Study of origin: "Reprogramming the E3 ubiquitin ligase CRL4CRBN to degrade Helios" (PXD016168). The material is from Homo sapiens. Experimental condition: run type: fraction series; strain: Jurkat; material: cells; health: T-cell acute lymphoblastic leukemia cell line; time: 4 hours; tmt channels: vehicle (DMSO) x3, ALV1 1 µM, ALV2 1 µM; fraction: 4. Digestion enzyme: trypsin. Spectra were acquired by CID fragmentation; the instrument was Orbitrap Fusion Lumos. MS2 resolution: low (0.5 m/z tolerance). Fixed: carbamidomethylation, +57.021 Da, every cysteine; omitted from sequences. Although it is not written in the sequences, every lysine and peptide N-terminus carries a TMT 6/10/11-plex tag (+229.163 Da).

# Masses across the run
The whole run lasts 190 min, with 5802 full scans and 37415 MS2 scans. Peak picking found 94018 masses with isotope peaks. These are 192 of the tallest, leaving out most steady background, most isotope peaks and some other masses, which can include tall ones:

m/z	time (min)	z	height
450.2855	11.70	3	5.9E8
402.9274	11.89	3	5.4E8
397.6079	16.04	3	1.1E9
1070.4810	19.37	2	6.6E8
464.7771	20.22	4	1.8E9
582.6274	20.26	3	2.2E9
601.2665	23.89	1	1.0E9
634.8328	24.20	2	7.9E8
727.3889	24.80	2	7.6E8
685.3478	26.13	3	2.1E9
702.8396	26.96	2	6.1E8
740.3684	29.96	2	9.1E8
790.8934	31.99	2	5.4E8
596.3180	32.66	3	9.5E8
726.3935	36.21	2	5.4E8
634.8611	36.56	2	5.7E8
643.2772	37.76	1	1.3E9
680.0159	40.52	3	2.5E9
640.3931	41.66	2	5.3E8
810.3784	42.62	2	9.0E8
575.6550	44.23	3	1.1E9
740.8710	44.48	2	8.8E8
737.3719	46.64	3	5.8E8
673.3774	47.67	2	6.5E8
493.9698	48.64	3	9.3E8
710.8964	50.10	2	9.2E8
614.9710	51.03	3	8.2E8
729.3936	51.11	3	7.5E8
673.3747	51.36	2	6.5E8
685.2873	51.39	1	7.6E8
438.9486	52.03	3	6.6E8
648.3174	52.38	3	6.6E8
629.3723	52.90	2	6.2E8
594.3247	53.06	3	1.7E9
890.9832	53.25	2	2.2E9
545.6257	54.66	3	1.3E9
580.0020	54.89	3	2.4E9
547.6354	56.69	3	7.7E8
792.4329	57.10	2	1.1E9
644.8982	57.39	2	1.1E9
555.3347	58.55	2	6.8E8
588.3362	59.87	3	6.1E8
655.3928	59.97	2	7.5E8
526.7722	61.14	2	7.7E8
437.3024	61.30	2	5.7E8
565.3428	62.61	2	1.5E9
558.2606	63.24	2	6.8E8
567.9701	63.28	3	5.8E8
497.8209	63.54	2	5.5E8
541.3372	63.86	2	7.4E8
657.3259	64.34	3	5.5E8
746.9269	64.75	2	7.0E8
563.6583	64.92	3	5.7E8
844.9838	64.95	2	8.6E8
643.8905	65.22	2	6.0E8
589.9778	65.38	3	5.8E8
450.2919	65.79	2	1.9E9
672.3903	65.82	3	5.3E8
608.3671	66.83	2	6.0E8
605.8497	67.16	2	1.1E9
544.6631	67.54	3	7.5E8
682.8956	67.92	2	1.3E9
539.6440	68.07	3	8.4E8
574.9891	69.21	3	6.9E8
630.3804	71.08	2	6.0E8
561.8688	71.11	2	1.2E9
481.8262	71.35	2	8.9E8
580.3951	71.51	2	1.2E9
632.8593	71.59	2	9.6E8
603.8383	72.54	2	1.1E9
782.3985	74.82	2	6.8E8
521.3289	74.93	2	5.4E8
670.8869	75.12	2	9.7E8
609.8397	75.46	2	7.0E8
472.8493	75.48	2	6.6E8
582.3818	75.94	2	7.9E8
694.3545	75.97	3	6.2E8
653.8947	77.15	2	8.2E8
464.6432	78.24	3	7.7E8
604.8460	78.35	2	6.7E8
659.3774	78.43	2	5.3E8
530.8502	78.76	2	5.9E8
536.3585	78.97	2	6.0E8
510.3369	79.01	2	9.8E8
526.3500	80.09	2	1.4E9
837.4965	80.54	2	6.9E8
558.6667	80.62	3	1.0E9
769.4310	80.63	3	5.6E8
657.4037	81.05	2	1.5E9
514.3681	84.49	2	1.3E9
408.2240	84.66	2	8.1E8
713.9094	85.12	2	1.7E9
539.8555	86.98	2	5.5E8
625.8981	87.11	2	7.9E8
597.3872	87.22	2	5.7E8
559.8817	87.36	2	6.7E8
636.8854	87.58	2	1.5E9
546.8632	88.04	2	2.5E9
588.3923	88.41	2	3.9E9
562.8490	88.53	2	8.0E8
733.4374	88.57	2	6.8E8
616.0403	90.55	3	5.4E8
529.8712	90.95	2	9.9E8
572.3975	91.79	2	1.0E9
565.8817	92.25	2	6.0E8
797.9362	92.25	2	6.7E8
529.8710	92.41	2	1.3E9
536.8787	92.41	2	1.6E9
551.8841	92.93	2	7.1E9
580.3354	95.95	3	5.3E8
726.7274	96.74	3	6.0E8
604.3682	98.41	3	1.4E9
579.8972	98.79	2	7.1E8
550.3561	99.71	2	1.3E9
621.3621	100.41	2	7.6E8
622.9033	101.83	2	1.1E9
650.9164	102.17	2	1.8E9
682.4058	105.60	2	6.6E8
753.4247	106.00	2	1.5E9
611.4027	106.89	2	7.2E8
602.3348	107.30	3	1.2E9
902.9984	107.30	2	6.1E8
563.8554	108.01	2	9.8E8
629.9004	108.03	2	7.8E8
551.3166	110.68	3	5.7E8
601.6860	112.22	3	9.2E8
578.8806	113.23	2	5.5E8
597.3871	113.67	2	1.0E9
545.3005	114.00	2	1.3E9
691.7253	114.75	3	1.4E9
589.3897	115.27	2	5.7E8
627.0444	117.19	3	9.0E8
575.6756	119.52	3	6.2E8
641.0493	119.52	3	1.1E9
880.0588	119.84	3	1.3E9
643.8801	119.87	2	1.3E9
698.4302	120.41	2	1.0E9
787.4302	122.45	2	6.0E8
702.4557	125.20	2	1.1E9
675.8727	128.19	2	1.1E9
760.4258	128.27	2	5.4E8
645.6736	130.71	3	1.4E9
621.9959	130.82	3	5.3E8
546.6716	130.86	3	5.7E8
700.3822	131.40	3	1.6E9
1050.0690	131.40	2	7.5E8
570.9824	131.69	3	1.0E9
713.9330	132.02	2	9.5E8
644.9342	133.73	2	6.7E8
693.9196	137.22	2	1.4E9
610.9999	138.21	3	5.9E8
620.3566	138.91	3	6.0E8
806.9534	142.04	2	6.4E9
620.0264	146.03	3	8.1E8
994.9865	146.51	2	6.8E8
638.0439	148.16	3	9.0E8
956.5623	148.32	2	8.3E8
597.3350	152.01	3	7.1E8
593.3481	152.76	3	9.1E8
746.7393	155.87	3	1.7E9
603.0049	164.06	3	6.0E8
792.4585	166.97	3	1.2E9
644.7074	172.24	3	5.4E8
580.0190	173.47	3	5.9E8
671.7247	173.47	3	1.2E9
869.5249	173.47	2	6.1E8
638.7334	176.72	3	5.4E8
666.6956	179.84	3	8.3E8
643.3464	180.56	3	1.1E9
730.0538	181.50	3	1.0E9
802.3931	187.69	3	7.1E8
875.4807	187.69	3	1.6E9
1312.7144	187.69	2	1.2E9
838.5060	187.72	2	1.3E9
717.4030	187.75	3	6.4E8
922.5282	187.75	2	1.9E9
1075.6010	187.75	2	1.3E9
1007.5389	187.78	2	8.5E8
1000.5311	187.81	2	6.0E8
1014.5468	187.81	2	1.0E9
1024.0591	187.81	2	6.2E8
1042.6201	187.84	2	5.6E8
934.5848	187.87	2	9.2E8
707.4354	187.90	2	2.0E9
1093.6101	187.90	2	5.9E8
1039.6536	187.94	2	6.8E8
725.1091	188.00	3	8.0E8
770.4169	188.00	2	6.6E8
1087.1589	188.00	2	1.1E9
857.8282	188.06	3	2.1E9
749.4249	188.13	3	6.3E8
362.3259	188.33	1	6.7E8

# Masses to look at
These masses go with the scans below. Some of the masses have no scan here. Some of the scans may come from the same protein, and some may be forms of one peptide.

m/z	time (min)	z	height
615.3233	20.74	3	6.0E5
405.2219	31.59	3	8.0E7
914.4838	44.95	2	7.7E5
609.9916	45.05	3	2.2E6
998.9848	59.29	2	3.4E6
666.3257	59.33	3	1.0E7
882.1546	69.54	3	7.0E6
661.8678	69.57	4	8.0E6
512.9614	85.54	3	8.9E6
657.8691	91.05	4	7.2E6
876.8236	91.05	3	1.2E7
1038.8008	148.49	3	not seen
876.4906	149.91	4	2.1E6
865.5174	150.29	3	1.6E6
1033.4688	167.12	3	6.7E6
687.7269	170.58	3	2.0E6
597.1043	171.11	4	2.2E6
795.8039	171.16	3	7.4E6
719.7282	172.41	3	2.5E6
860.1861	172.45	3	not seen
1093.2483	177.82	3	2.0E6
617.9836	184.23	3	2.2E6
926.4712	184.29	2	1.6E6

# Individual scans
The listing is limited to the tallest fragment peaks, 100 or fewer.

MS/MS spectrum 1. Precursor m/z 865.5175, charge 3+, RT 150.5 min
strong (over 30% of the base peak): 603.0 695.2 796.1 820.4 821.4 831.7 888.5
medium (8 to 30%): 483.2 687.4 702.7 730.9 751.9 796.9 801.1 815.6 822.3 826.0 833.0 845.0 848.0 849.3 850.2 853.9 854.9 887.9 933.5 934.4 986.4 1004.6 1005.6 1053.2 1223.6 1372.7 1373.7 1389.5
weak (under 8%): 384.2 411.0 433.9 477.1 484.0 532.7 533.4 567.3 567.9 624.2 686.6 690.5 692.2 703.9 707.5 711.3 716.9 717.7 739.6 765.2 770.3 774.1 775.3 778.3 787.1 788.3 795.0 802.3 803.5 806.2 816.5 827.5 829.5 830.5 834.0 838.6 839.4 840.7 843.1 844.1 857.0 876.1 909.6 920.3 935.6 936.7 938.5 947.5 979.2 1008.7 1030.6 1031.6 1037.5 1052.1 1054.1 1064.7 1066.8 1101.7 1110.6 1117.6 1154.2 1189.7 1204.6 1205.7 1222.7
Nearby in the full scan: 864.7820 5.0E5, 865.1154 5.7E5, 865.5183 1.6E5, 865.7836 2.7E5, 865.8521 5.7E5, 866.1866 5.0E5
Proposed peptide: TVTHVVVVSAPSAIALPVTM[+15.9949]K
P(correct): 99%
Also possible: none
Fragment ions:
- b7++, 483.2
- b10-H2O++, 603.0
- y3, 624.2
- b12-H2O++, 695.2
- b14++, 796.1
- y14++, 815.6
- y5, 820.4
- b15++, 831.7
- b16++, 888.5
- y6, 933.5
- b7-H2O, 947.5
- b18++ or y7-H2O, 986.4
- y7, 1004.6
- y7 isotope, 1005.6
- b8, 1064.7
- y8, 1117.6
- b10, 1222.7
- y11, 1372.7

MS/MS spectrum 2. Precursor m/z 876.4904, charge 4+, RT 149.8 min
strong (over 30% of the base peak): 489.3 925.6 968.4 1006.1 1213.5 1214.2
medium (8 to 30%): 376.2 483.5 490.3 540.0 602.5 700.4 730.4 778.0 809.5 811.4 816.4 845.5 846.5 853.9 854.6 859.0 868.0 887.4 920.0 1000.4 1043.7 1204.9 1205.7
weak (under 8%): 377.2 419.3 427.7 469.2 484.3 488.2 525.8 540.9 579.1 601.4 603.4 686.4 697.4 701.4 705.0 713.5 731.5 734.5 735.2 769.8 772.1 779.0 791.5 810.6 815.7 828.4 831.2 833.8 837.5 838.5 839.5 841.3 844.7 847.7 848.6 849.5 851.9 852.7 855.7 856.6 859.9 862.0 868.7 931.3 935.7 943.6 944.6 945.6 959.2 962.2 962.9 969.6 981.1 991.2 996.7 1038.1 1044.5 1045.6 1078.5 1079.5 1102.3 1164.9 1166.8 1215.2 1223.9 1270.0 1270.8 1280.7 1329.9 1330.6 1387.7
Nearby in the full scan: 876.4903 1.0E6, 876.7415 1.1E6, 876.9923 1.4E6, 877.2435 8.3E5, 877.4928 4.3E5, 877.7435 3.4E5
Proposed peptide: EEIVHQLPSNKPEELENNVDQILK
P(correct): 99%
Also possible: none
Fragment ions:
- y1, 376.2
- y1 isotope, 377.2
- b6++, 483.5
- b2, 488.2
- y2, 489.3
- y2 isotope, 490.3
- b7++, 540.0
- b3, 601.4
- y3, 602.5
- y3 isotope, 603.4
- b4, 700.4
- b4 isotope, 701.4
- y4, 730.4
- y4 isotope, 731.5
- b16+++, 778.0
- b5, 837.5
- b5 isotope, 838.5
- y5, 845.5
- y5 isotope, 846.5
- b18+++, 853.9
- b11++, 868.0
- y6, 944.6
- y6 isotope, 945.6
- y21+++, 968.4
- y22+++, 1006.1
- b7, 1078.5
- b7 isotope, 1079.5
- y17++, 1213.5
- b17-H2O++, 1214.2

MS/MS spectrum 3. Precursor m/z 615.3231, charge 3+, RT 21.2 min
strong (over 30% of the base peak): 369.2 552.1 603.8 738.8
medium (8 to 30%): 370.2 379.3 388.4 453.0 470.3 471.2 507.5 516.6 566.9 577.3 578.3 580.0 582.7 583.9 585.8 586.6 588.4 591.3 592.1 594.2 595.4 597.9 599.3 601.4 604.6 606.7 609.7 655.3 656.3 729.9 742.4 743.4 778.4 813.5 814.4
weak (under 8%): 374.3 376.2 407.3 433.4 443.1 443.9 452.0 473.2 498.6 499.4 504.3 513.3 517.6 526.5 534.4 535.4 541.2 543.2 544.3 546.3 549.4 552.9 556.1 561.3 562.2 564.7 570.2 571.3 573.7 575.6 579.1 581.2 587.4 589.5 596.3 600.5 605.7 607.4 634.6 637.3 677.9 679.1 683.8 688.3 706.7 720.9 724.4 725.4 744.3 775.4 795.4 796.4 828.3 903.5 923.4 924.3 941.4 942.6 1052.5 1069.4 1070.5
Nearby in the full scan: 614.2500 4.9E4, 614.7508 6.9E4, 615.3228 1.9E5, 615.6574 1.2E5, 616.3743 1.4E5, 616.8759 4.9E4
Proposed peptide: LSM[+15.9949]PTQQASGQTPPR
P(correct): 99%
Also possible: none
Fragment ions:
- y3, 369.2
- y3 isotope, 370.2
- y4, 470.3
- b7++, 516.6
- b8++, 552.1
- b3, 577.3
- b3 isotope, 578.3
- y11++, 585.8
- b9++, 595.4
- y6-H2O, 637.3
- y6, 655.3
- b12++, 738.8
- y7, 742.4
- y7 isotope, 743.4
- b5, 775.4
- y8, 813.5
- b6, 903.5
- y9, 941.4
- y10, 1069.4

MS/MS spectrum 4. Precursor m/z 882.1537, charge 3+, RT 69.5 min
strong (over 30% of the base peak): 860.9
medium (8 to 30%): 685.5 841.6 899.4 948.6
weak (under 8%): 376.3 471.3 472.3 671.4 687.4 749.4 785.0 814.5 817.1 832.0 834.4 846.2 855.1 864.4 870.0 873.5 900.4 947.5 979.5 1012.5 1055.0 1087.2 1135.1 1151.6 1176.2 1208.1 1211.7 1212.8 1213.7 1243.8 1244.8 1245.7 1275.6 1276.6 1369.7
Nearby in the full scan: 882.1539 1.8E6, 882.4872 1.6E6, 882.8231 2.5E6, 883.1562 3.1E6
Proposed peptide: LETNPDIKPSNVEPM[+15.9949]EK
P(correct): 99%
Also possible: none
Fragment ions:
- b8++, 685.5
- b4, 687.4
- y4, 749.4
- b11++, 834.4
- y11++, 873.5
- b6, 899.4
- b6 isotope, 900.4
- b13++, 948.6
- y13++, 979.5
- y9, 1275.6
- y9 isotope, 1276.6

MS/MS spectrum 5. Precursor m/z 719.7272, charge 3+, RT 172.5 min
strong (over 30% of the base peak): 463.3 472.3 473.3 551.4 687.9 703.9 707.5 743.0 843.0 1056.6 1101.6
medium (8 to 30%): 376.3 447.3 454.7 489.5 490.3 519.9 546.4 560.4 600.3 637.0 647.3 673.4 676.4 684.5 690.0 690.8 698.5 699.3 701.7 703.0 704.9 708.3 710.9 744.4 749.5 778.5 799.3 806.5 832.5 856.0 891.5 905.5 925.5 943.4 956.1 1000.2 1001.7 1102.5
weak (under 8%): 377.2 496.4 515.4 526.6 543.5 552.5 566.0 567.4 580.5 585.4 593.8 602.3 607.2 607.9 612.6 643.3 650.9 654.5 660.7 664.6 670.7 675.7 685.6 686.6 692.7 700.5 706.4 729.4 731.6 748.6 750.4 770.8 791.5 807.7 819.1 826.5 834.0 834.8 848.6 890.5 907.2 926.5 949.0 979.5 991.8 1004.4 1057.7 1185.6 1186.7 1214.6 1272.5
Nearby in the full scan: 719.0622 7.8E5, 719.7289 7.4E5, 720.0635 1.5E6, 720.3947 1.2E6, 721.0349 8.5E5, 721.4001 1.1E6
Proposed peptide: EIQNQTLPVDFFAHLR
P(correct): 99%
Also possible: none
Fragment ions:
- b2, 472.3
- y4, 496.4
- y9++, 551.4
- b3, 600.3
- y10++, 607.9
- y5, 643.3
- b10++, 684.5
- y7, 905.5
- b6-H2O, 925.5
- b6, 943.4
- y8, 1004.4
- b7, 1056.6
- b7 isotope, 1057.7
- y9, 1101.6
- y9 isotope, 1102.5
- y10, 1214.6

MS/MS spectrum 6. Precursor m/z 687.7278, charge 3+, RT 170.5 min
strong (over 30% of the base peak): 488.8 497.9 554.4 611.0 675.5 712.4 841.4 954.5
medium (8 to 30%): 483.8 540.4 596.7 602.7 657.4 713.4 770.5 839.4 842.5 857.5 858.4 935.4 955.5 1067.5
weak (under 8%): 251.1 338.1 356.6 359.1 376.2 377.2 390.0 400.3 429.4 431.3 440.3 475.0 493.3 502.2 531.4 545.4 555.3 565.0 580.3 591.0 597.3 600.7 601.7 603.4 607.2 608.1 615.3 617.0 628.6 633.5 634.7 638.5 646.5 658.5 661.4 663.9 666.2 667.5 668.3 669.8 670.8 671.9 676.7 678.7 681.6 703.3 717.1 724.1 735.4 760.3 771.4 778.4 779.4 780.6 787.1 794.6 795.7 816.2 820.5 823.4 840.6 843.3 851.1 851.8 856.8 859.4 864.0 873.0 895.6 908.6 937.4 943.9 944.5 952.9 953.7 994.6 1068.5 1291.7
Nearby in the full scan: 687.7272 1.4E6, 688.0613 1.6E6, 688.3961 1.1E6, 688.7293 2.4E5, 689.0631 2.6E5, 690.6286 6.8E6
Proposed peptide: AVQEISHLIEPLANAAR
P(correct): 99%
Also possible: none
Fragment ions:
- b2, 400.3
- b7++, 497.9
- y5, 502.2
- b8++, 554.4
- y11++, 602.7
- b9++, 611.0
- y6, 615.3
- b4, 657.4
- b4 isotope, 658.5
- b10++, 675.5
- y7, 712.4
- y7 isotope, 713.4
- b5, 770.5
- b12++, 780.6
- b6-H2O, 839.4
- b6-H2O isotope, 840.6
- y8, 841.4
- y8 isotope, 842.5
- b6, 857.5
- b6 isotope, 858.4
- b15++, 908.6
- b16-H2O++ or b16-NH3++, 935.4
- y9, 954.5
- y9 isotope, 955.5
- b7, 994.6
- y10, 1067.5
- y10 isotope, 1068.5
- y12, 1291.7

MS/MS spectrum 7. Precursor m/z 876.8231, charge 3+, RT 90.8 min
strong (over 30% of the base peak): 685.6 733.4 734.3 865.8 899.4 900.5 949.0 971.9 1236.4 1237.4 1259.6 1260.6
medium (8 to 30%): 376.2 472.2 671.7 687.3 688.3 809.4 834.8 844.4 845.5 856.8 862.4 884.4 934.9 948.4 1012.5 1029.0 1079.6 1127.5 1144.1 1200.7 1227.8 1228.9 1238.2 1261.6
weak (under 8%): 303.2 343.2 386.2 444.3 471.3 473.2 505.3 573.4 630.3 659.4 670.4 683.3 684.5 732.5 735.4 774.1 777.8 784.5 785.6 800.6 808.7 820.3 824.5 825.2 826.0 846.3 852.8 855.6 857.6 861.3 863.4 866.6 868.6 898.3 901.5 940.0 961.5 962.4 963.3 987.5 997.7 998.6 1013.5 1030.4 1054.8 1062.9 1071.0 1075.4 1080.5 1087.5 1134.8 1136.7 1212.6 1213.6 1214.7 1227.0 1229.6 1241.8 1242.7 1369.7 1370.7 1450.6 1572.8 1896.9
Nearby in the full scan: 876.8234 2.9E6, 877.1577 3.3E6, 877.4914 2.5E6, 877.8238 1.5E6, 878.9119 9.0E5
Compared with scan 4, the neutral mass is about 15.99 Da lighter. The peaks in common include scan 4's b4, b6, b8++, b11++ and b13++. Moved by the same mass, divided by the ion's charge: that scan's y4 to 733.4, y9 to 1259.6, y11++ to 865.8, y13++ to 971.9.
Proposed peptide: LETNPDIKPSNVEPMEK
P(correct): 99%
Also possible: none
Fragment ions:
- b1, 343.2
- y1, 376.2
- a2, 444.3
- b2, 472.2
- b2 isotope, 473.2
- y2, 505.3
- b3, 573.4
- y9++, 630.3
- b4-NH3, 670.4
- b8++, 685.6
- b4, 687.3
- b4 isotope, 688.3
- y4, 733.4
- y4 isotope, 734.3
- b5, 784.5
- y10++, 809.4
- b11++, 834.8
- y5-H2O, 844.4
- y5, 862.4
- y5 isotope, 863.4
- y11++, 865.8
- b12++, 884.4
- b6, 899.4
- b6 isotope, 900.5
- b13++, 948.4
- y6, 961.5
- y13++, 971.9
- b7, 1012.5
- b7 isotope, 1013.5
- y14++, 1029.0
- b16++, 1127.5
- y16++, 1144.1
- y9, 1259.6
- y9 isotope, 1260.6
- b8, 1369.7
- b8 isotope, 1370.7

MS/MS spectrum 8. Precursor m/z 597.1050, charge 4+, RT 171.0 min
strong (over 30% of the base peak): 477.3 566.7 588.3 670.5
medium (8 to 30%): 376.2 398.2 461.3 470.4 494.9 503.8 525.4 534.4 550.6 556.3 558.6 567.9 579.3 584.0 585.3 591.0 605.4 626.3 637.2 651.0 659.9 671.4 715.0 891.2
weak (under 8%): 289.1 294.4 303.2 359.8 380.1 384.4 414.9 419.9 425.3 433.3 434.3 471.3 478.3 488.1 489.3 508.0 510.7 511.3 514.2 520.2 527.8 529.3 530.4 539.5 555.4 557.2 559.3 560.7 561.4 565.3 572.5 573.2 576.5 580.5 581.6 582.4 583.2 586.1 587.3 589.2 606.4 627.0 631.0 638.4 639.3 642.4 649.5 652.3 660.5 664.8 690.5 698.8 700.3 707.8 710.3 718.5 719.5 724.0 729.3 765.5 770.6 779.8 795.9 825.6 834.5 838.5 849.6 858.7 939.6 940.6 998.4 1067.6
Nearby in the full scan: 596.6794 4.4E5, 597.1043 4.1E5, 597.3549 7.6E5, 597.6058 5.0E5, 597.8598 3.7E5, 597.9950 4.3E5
Proposed peptide: IITIPATQLAQCQLQTK
P(correct): 99%
Also possible: none
Fragment ions:
- y1, 376.2
- b7++, 470.4
- y2, 477.3
- y2 isotope, 478.3
- y6++, 503.8
- b8-H2O++, 525.4
- b8++, 534.4
- y3-NH3, 588.3
- y3-NH3 isotope, 589.2
- b9++, 591.0
- y3, 605.4
- y3 isotope, 606.4
- b10++, 626.3
- y9-H2O++, 651.0
- y9++, 659.9
- b4, 670.5
- b4 isotope, 671.4
- y10-H2O++, 715.0
- y4, 718.5
- y4 isotope, 719.5
- b6, 838.5
- b14++, 891.2
- b7, 939.6
- b8, 1067.6

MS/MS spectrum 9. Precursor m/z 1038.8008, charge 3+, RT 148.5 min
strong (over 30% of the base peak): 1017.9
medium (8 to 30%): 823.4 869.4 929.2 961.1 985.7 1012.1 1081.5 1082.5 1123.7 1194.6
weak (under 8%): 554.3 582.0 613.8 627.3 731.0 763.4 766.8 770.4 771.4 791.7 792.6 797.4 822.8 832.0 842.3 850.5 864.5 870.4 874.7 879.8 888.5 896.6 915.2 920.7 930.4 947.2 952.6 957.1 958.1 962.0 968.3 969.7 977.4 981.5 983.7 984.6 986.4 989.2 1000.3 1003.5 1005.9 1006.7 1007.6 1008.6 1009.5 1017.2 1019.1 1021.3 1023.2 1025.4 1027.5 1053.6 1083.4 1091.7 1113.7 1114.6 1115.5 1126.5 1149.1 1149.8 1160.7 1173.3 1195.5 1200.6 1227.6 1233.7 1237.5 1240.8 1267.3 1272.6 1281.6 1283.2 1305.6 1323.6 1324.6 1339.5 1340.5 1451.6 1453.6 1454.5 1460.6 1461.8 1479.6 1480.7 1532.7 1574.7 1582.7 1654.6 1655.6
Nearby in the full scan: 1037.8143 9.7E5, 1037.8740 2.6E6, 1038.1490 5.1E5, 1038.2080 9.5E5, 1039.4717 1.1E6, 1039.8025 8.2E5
Proposed peptide: EM[+15.9949]EQSMNMLNSNHELPDVSEFMTR
P(correct): 95%
Also possible: none
Fragment ions:
- y4, 554.3
- y12++, 731.0
- b4, 763.4
- y6, 770.4
- b5, 850.5
- y7, 869.4
- y7 isotope, 870.4
- b14++, 961.1
- b15++, 1017.9
- y9, 1081.5
- y9 isotope, 1082.5
- b17++, 1123.7
- y10, 1194.6
- y10 isotope, 1195.5
- y21++, 1240.8
- y11, 1323.6
- y11 isotope, 1324.6
- b9, 1339.5
- b9 isotope, 1340.5
- b10, 1453.6
- b10 isotope, 1454.5
- y12, 1460.6

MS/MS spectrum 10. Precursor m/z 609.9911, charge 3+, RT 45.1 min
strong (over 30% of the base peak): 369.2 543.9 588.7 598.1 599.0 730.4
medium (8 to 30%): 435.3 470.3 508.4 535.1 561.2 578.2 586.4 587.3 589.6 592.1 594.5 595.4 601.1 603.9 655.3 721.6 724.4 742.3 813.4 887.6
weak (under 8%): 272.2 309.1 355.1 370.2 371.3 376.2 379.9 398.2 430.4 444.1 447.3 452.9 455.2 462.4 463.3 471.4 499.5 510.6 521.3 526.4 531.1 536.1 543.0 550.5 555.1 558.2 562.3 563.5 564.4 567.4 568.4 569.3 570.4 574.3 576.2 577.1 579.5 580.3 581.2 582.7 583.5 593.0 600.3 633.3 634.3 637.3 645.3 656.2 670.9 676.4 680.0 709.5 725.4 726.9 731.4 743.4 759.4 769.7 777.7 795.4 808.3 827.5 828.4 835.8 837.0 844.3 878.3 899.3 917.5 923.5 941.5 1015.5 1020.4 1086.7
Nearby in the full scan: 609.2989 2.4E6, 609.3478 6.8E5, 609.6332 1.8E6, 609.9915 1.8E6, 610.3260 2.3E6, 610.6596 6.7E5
Relative to scan 3, this peptide measures about 16.00 Da lighter. The peaks in common include scan 3's y3, y4, y6, y7, y8 and y9. Moved by the same mass, divided by the ion's charge: scan 3's b3 to 561.2, b5 to 759.4, b6 to 887.6, b7++ to 508.4, b8++ to 543.9.
Proposed peptide: LSMPTQQASGQTPPR
P(correct): 99%
Also possible: none
Fragment ions:
- y2, 272.2
- y3, 369.2
- y3 isotope, 370.2
- y4, 470.3
- b7++, 508.4
- y10++ or b8-H2O++, 535.1
- b8++, 543.9
- b3, 561.2
- b3 isotope, 562.3
- b9-H2O++, 578.2
- b9++, 587.3
- y5, 598.1
- precursor-H2O+++, 603.9
- y6-H2O, 637.3
- y6, 655.3
- y6 isotope, 656.2
- b12-H2O++, 721.6
- y7-H2O, 724.4
- y7-H2O isotope, 725.4
- b12++, 730.4
- y7, 742.3
- b5, 759.4
- y8, 813.4
- b6, 887.6
- y9, 941.5
- b7, 1015.5

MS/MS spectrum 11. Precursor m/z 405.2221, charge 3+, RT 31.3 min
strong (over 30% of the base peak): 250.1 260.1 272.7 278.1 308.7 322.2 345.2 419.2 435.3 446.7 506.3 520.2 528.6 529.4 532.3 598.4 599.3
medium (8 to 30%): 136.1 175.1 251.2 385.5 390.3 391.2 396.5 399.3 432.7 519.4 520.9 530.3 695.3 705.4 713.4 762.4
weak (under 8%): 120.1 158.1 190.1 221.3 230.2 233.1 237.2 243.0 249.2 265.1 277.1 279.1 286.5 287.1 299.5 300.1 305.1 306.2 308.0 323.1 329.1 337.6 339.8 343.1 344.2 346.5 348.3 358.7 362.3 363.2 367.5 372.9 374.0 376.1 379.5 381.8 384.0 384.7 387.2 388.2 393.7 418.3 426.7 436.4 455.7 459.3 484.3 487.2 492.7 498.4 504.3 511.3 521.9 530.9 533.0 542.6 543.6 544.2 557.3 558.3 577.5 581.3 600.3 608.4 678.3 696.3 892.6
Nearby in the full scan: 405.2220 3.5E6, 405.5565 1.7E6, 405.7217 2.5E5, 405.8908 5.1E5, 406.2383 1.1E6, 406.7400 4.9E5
Proposed peptide: DRDYLFR
P(correct): 99%
Also possible: none
Fragment ions:
- F immonium, 120.1
- Y immonium, 136.1
- y1-NH3, 158.1
- y1, 175.1
- y2-NH3, 305.1
- b3++, 308.7
- y2, 322.2
- b1, 345.2
- b4++, 390.3
- precursor-H2O+++, 399.3
- y3, 435.3
- y3 isotope, 436.4
- b5++, 446.7
- b2-NH3, 484.3
- b6++, 520.2
- y4, 598.4
- y5, 713.4
- b4-NH3, 762.4
- b5, 892.6

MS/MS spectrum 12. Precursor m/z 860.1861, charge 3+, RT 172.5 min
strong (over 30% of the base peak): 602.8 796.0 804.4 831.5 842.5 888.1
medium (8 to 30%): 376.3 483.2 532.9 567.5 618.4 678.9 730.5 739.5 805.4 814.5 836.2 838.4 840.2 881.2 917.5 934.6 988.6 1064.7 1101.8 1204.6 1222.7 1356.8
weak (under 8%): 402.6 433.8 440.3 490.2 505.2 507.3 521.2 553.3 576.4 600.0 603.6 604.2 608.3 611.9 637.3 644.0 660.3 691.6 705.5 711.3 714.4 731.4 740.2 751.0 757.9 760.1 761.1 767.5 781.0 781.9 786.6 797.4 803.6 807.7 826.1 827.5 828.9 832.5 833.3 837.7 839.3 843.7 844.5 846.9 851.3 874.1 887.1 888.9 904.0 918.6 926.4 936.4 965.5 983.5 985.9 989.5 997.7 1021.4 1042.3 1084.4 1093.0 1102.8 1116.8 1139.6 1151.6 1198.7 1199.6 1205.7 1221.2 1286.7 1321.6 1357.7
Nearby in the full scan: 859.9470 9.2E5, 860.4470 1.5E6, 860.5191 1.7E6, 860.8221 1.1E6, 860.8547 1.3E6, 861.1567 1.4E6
Relative to scan 1, this peptide measures about 15.99 Da lighter. The peaks in common include scan 1's b7++, b8, b10, b14++, b15++ and b16++. Shifted by that mass: scan 1's y3 to 608.3, y5 to 804.4, y6 to 917.5, y7 to 988.6, y8 to 1101.8.
Proposed peptide: TVTHVVVVSAPSAIALPVTMK
P(correct): 99%
Also possible: none
Fragment ions:
- y1, 376.3
- b7++, 483.2
- y2-NH3, 490.2
- y2, 507.3
- b8++, 532.9
- b9-H2O++, 567.5
- b10-H2O++, 602.8
- y3, 608.3
- b10++, 611.9
- y11++, 678.9
- y12++, 714.4
- b13-H2O++, 730.5
- b13++, 739.5
- y13++, 757.9
- b5, 767.5
- b14++, 796.0
- y5, 804.4
- y5 isotope, 805.4
- b15++, 831.5
- a6, 838.4
- b16++, 888.1
- y6, 917.5
- y6 isotope, 918.6
- y7, 988.6
- y7 isotope, 989.5
- b8, 1064.7
- y8, 1101.8
- y8 isotope, 1102.8
- b9, 1151.6
- b10-H2O, 1204.6
- b10-H2O isotope, 1205.7
- b10, 1222.7
- y11, 1356.8
- y11 isotope, 1357.7

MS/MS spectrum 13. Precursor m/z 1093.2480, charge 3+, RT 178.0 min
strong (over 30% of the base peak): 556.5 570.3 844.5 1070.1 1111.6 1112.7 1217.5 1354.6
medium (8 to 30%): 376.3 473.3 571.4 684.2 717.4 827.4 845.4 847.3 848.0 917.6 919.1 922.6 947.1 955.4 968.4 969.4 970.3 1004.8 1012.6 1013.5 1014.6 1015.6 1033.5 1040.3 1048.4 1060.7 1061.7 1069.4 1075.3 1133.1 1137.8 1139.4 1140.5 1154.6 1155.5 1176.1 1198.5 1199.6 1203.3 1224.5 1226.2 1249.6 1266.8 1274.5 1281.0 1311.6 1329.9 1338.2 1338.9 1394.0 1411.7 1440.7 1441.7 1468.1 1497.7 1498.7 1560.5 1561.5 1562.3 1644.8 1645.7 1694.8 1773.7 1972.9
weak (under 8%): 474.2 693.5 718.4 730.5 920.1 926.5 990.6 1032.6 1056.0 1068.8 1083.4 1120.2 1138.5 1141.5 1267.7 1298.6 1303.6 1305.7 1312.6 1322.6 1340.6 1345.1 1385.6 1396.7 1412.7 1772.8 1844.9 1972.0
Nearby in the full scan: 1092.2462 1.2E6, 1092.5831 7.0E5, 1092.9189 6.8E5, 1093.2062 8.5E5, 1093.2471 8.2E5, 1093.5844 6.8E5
Proposed peptide: LMQQNPAGELEGFQAQGHPPSLFPPK as its M+1 isotope
P(correct): 95%
Also possible: none
Fragment ions:
- y1, 376.3
- y2, 473.3
- y8++, 556.5
- y3, 570.3
- y3 isotope, 571.4
- y4, 717.4
- y4 isotope, 718.4
- b4, 730.5
- b5-NH3, 827.4
- b5, 844.5
- b5 isotope, 845.4
- y6, 917.6
- y15++, 919.1
- b15++, 922.6
- b7, 1012.6
- y7, 1014.6
- y17++, 1040.3
- b8, 1069.4
- b18++, 1083.4
- y8, 1111.6
- y8 isotope, 1112.7
- y19++, 1133.1
- b9, 1198.5
- b9 isotope, 1199.6
- y21++, 1217.5
- b21++, 1224.5
- y22++, 1274.5
- b22++, 1281.0
- y10, 1305.7
- b10, 1311.6
- b10 isotope, 1312.6
- y23++, 1338.2
- b23-H2O++, 1345.1
- b23++, 1354.6
- b11, 1440.7
- b11 isotope, 1441.7
- y25++, 1468.1
- b12, 1497.7
- b12 isotope, 1498.7
- b13, 1644.8
- b13 isotope, 1645.7
- b14, 1772.8
- b16, 1972.0
- b16 isotope, 1972.9

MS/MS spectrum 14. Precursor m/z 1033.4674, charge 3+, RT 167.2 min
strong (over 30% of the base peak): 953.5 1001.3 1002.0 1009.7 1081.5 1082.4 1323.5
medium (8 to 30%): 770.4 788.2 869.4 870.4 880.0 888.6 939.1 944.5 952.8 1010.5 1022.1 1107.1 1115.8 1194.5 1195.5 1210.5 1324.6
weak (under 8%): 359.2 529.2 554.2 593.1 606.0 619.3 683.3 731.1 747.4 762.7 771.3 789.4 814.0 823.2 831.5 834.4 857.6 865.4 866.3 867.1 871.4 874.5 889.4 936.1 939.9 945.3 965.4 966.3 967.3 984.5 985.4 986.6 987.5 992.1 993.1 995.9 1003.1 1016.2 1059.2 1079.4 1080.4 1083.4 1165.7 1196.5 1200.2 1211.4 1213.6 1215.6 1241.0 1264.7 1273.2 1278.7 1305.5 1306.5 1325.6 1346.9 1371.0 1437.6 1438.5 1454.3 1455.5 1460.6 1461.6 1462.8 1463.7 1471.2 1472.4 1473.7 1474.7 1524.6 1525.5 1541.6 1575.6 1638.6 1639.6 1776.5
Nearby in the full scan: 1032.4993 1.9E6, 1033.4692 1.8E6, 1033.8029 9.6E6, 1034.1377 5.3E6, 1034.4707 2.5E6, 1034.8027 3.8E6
Compared with scan 9, this peptide measures about 16.00 Da lighter. The peaks in common include scan 9's y4, y6, y7, y9, y10 and y12. Moved by the same mass, divided by the ion's charge: that scan's b4 to 747.4, b5 to 834.4, b10 to 1437.6, b14++ to 952.8, b15++ to 1009.7.
Proposed peptide: EMEQSMNMLNSNHELPDVSEFMTR
P(correct): 99%
Also possible: none
Fragment ions:
- b1, 359.2
- y4, 554.2
- b3, 619.3
- y5, 683.3
- b4, 747.4
- y6, 770.4
- y6 isotope, 771.3
- y13++, 788.2
- y14++, 831.5
- b5, 834.4
- y7, 869.4
- y7 isotope, 870.4
- y15++ or b13++, 888.6
- b14++, 952.8
- b6, 965.4
- b6 isotope, 966.3
- y8, 984.5
- y8 isotope, 985.4
- b15++, 1009.7
- b7, 1079.4
- y9, 1081.5
- y9 isotope, 1082.4
- b17++, 1115.8
- y10, 1194.5
- y10 isotope, 1195.5
- b8, 1210.5
- b8 isotope, 1211.4
- b9 or y11, 1323.5
- b10, 1437.6
- b10 isotope, 1438.5
- y12, 1460.6
- b11, 1524.6
- b11 isotope, 1525.5
- b12, 1638.6
- b12 isotope, 1639.6

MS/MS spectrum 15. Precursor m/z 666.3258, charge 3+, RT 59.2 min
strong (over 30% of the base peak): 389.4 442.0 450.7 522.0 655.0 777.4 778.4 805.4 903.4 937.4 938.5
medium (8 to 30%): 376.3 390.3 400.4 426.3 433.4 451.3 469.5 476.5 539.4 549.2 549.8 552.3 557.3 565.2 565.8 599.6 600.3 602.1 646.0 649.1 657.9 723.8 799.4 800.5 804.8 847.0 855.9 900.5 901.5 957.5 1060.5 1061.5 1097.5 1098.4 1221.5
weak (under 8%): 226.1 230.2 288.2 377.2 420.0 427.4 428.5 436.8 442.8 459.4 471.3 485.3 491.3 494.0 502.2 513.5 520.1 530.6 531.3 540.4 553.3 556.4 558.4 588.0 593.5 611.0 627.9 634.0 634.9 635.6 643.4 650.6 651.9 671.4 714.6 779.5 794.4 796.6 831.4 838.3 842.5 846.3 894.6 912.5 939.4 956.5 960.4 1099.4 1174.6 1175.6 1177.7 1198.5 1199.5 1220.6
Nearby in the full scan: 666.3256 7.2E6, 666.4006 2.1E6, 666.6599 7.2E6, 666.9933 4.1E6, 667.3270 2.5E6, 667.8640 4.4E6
Proposed peptide: PVMNQTCCPQYTIR
P(correct): 99%
Also possible: none
Fragment ions:
- y2, 288.2
- y3 or y6++, 389.4
- b2, 426.3
- y7++, 469.5
- b7-H2O++, 522.0
- y8++, 549.2
- y4, 552.3
- y4 isotope, 553.3
- b3, 557.3
- b3 isotope, 558.4
- y9++, 599.6
- y10-H2O++, 655.0
- b4, 671.4
- b10++, 723.8
- y6, 777.4
- b5, 799.4
- b11++, 804.8
- b6, 900.5
- y7, 937.4
- b7, 1060.5
- y8, 1097.5
- y9, 1198.5
- b8, 1220.6

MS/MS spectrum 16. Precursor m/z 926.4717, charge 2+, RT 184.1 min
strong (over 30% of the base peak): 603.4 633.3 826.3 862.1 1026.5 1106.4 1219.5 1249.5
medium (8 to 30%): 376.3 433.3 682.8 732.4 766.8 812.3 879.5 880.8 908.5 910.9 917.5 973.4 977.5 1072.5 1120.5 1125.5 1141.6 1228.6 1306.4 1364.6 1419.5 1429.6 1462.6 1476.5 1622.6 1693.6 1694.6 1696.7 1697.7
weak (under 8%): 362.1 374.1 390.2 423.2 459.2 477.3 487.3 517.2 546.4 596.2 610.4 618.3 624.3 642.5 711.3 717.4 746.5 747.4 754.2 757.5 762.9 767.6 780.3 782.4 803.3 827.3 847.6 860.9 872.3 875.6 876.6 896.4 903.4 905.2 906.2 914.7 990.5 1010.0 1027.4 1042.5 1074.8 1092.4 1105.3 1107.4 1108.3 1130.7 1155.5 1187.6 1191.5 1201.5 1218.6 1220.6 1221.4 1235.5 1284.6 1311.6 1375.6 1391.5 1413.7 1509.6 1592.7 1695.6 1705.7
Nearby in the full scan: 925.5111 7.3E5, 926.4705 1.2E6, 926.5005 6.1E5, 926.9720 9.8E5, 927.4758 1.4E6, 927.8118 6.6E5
Proposed peptide: CSFSDFFEGIGK
P(correct): 99%
Also possible: none
Fragment ions:
- a1, 362.1
- y1, 376.3
- b1, 390.2
- y2, 433.3
- b2-H2O, 459.2
- b2, 477.3
- y3, 546.4
- a3, 596.2
- y4, 603.4
- b3, 624.3
- b4, 711.3
- y5, 732.4
- b5, 826.3
- b5 isotope, 827.3
- y6, 879.5
- precursor-H2O++, 917.5
- b6, 973.4
- y7, 1026.5
- y7 isotope, 1027.4
- a7, 1092.4
- b7, 1120.5
- y8, 1141.6
- y9, 1228.6
- b8, 1249.5
- b9, 1306.4
- y10, 1375.6
- b10, 1419.5
- y11, 1462.6
- b11, 1476.5

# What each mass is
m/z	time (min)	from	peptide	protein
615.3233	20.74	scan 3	LSM[+15.9949]PTQQASGQTPPR	ELF2
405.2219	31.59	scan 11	DRDYLFR	MTRR
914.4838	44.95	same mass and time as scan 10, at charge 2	LSMPTQQASGQTPPR	ELF2
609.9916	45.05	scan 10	LSMPTQQASGQTPPR	ELF2
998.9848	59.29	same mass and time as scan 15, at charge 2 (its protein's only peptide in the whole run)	PVMNQTCCPQYTIR	ATE1 (or a close relative) (rests on one peptide)
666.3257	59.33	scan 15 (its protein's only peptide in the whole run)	PVMNQTCCPQYTIR	ATE1 (or a close relative) (rests on one peptide)
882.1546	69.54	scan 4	LETNPDIKPSNVEPM[+15.9949]EK	GNL3
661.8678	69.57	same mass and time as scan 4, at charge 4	LETNPDIKPSNVEPM[+15.9949]EK	GNL3
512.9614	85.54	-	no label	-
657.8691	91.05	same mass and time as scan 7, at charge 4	LETNPDIKPSNVEPMEK	GNL3
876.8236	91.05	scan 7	LETNPDIKPSNVEPMEK	GNL3
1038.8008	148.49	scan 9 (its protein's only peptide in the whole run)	EM[+15.9949]EQSMNMLNSNHELPDVSEFMTR	EMC7 (rests on one peptide)
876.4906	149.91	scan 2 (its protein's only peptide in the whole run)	EEIVHQLPSNKPEELENNVDQILK	AK6 (rests on one peptide)
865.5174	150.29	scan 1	TVTHVVVVSAPSAIALPVTM[+15.9949]K	ELF2
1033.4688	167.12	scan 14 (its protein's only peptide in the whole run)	EMEQSMNMLNSNHELPDVSEFMTR	EMC7 (rests on one peptide)
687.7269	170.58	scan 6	AVQEISHLIEPLANAAR	TLN1
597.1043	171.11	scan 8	IITIPATQLAQCQLQTK	ELF2
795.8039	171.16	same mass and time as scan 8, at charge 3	IITIPATQLAQCQLQTK	ELF2
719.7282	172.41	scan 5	EIQNQTLPVDFFAHLR	MTRR
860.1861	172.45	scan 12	TVTHVVVVSAPSAIALPVTMK	ELF2
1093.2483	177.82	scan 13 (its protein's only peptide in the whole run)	LMQQNPAGELEGFQAQGHPPSLFPPK as its M+1 isotope	ATE1 (or a close relative) (rests on one peptide)
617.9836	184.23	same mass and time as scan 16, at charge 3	CSFSDFFEGIGK	AHDC1
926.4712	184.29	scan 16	CSFSDFFEGIGK	AHDC1

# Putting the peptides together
- Scans 1, 3, 8, 10 and 12: 3 peptides of ETS-related transcription factor Elf-2 (ELF2, Q15723). These scans cover residues 459-475, 510-524 and 564-584 of its 593 residues.
- Scans 5 and 11: 2 peptides of Methionine synthase reductase (MTRR, Q9UBK8). These scans cover residues 75-90 and 584-590 of its 698 residues.
- Scans 13 and 15: 2 peptides of Isoform ATE1-2 of Arginyl-tRNA--protein transferase 1 (ATE1, O95260-2). These scans cover residues 65-78 and 220-245 of its 518 residues. Each could also come from a close relative.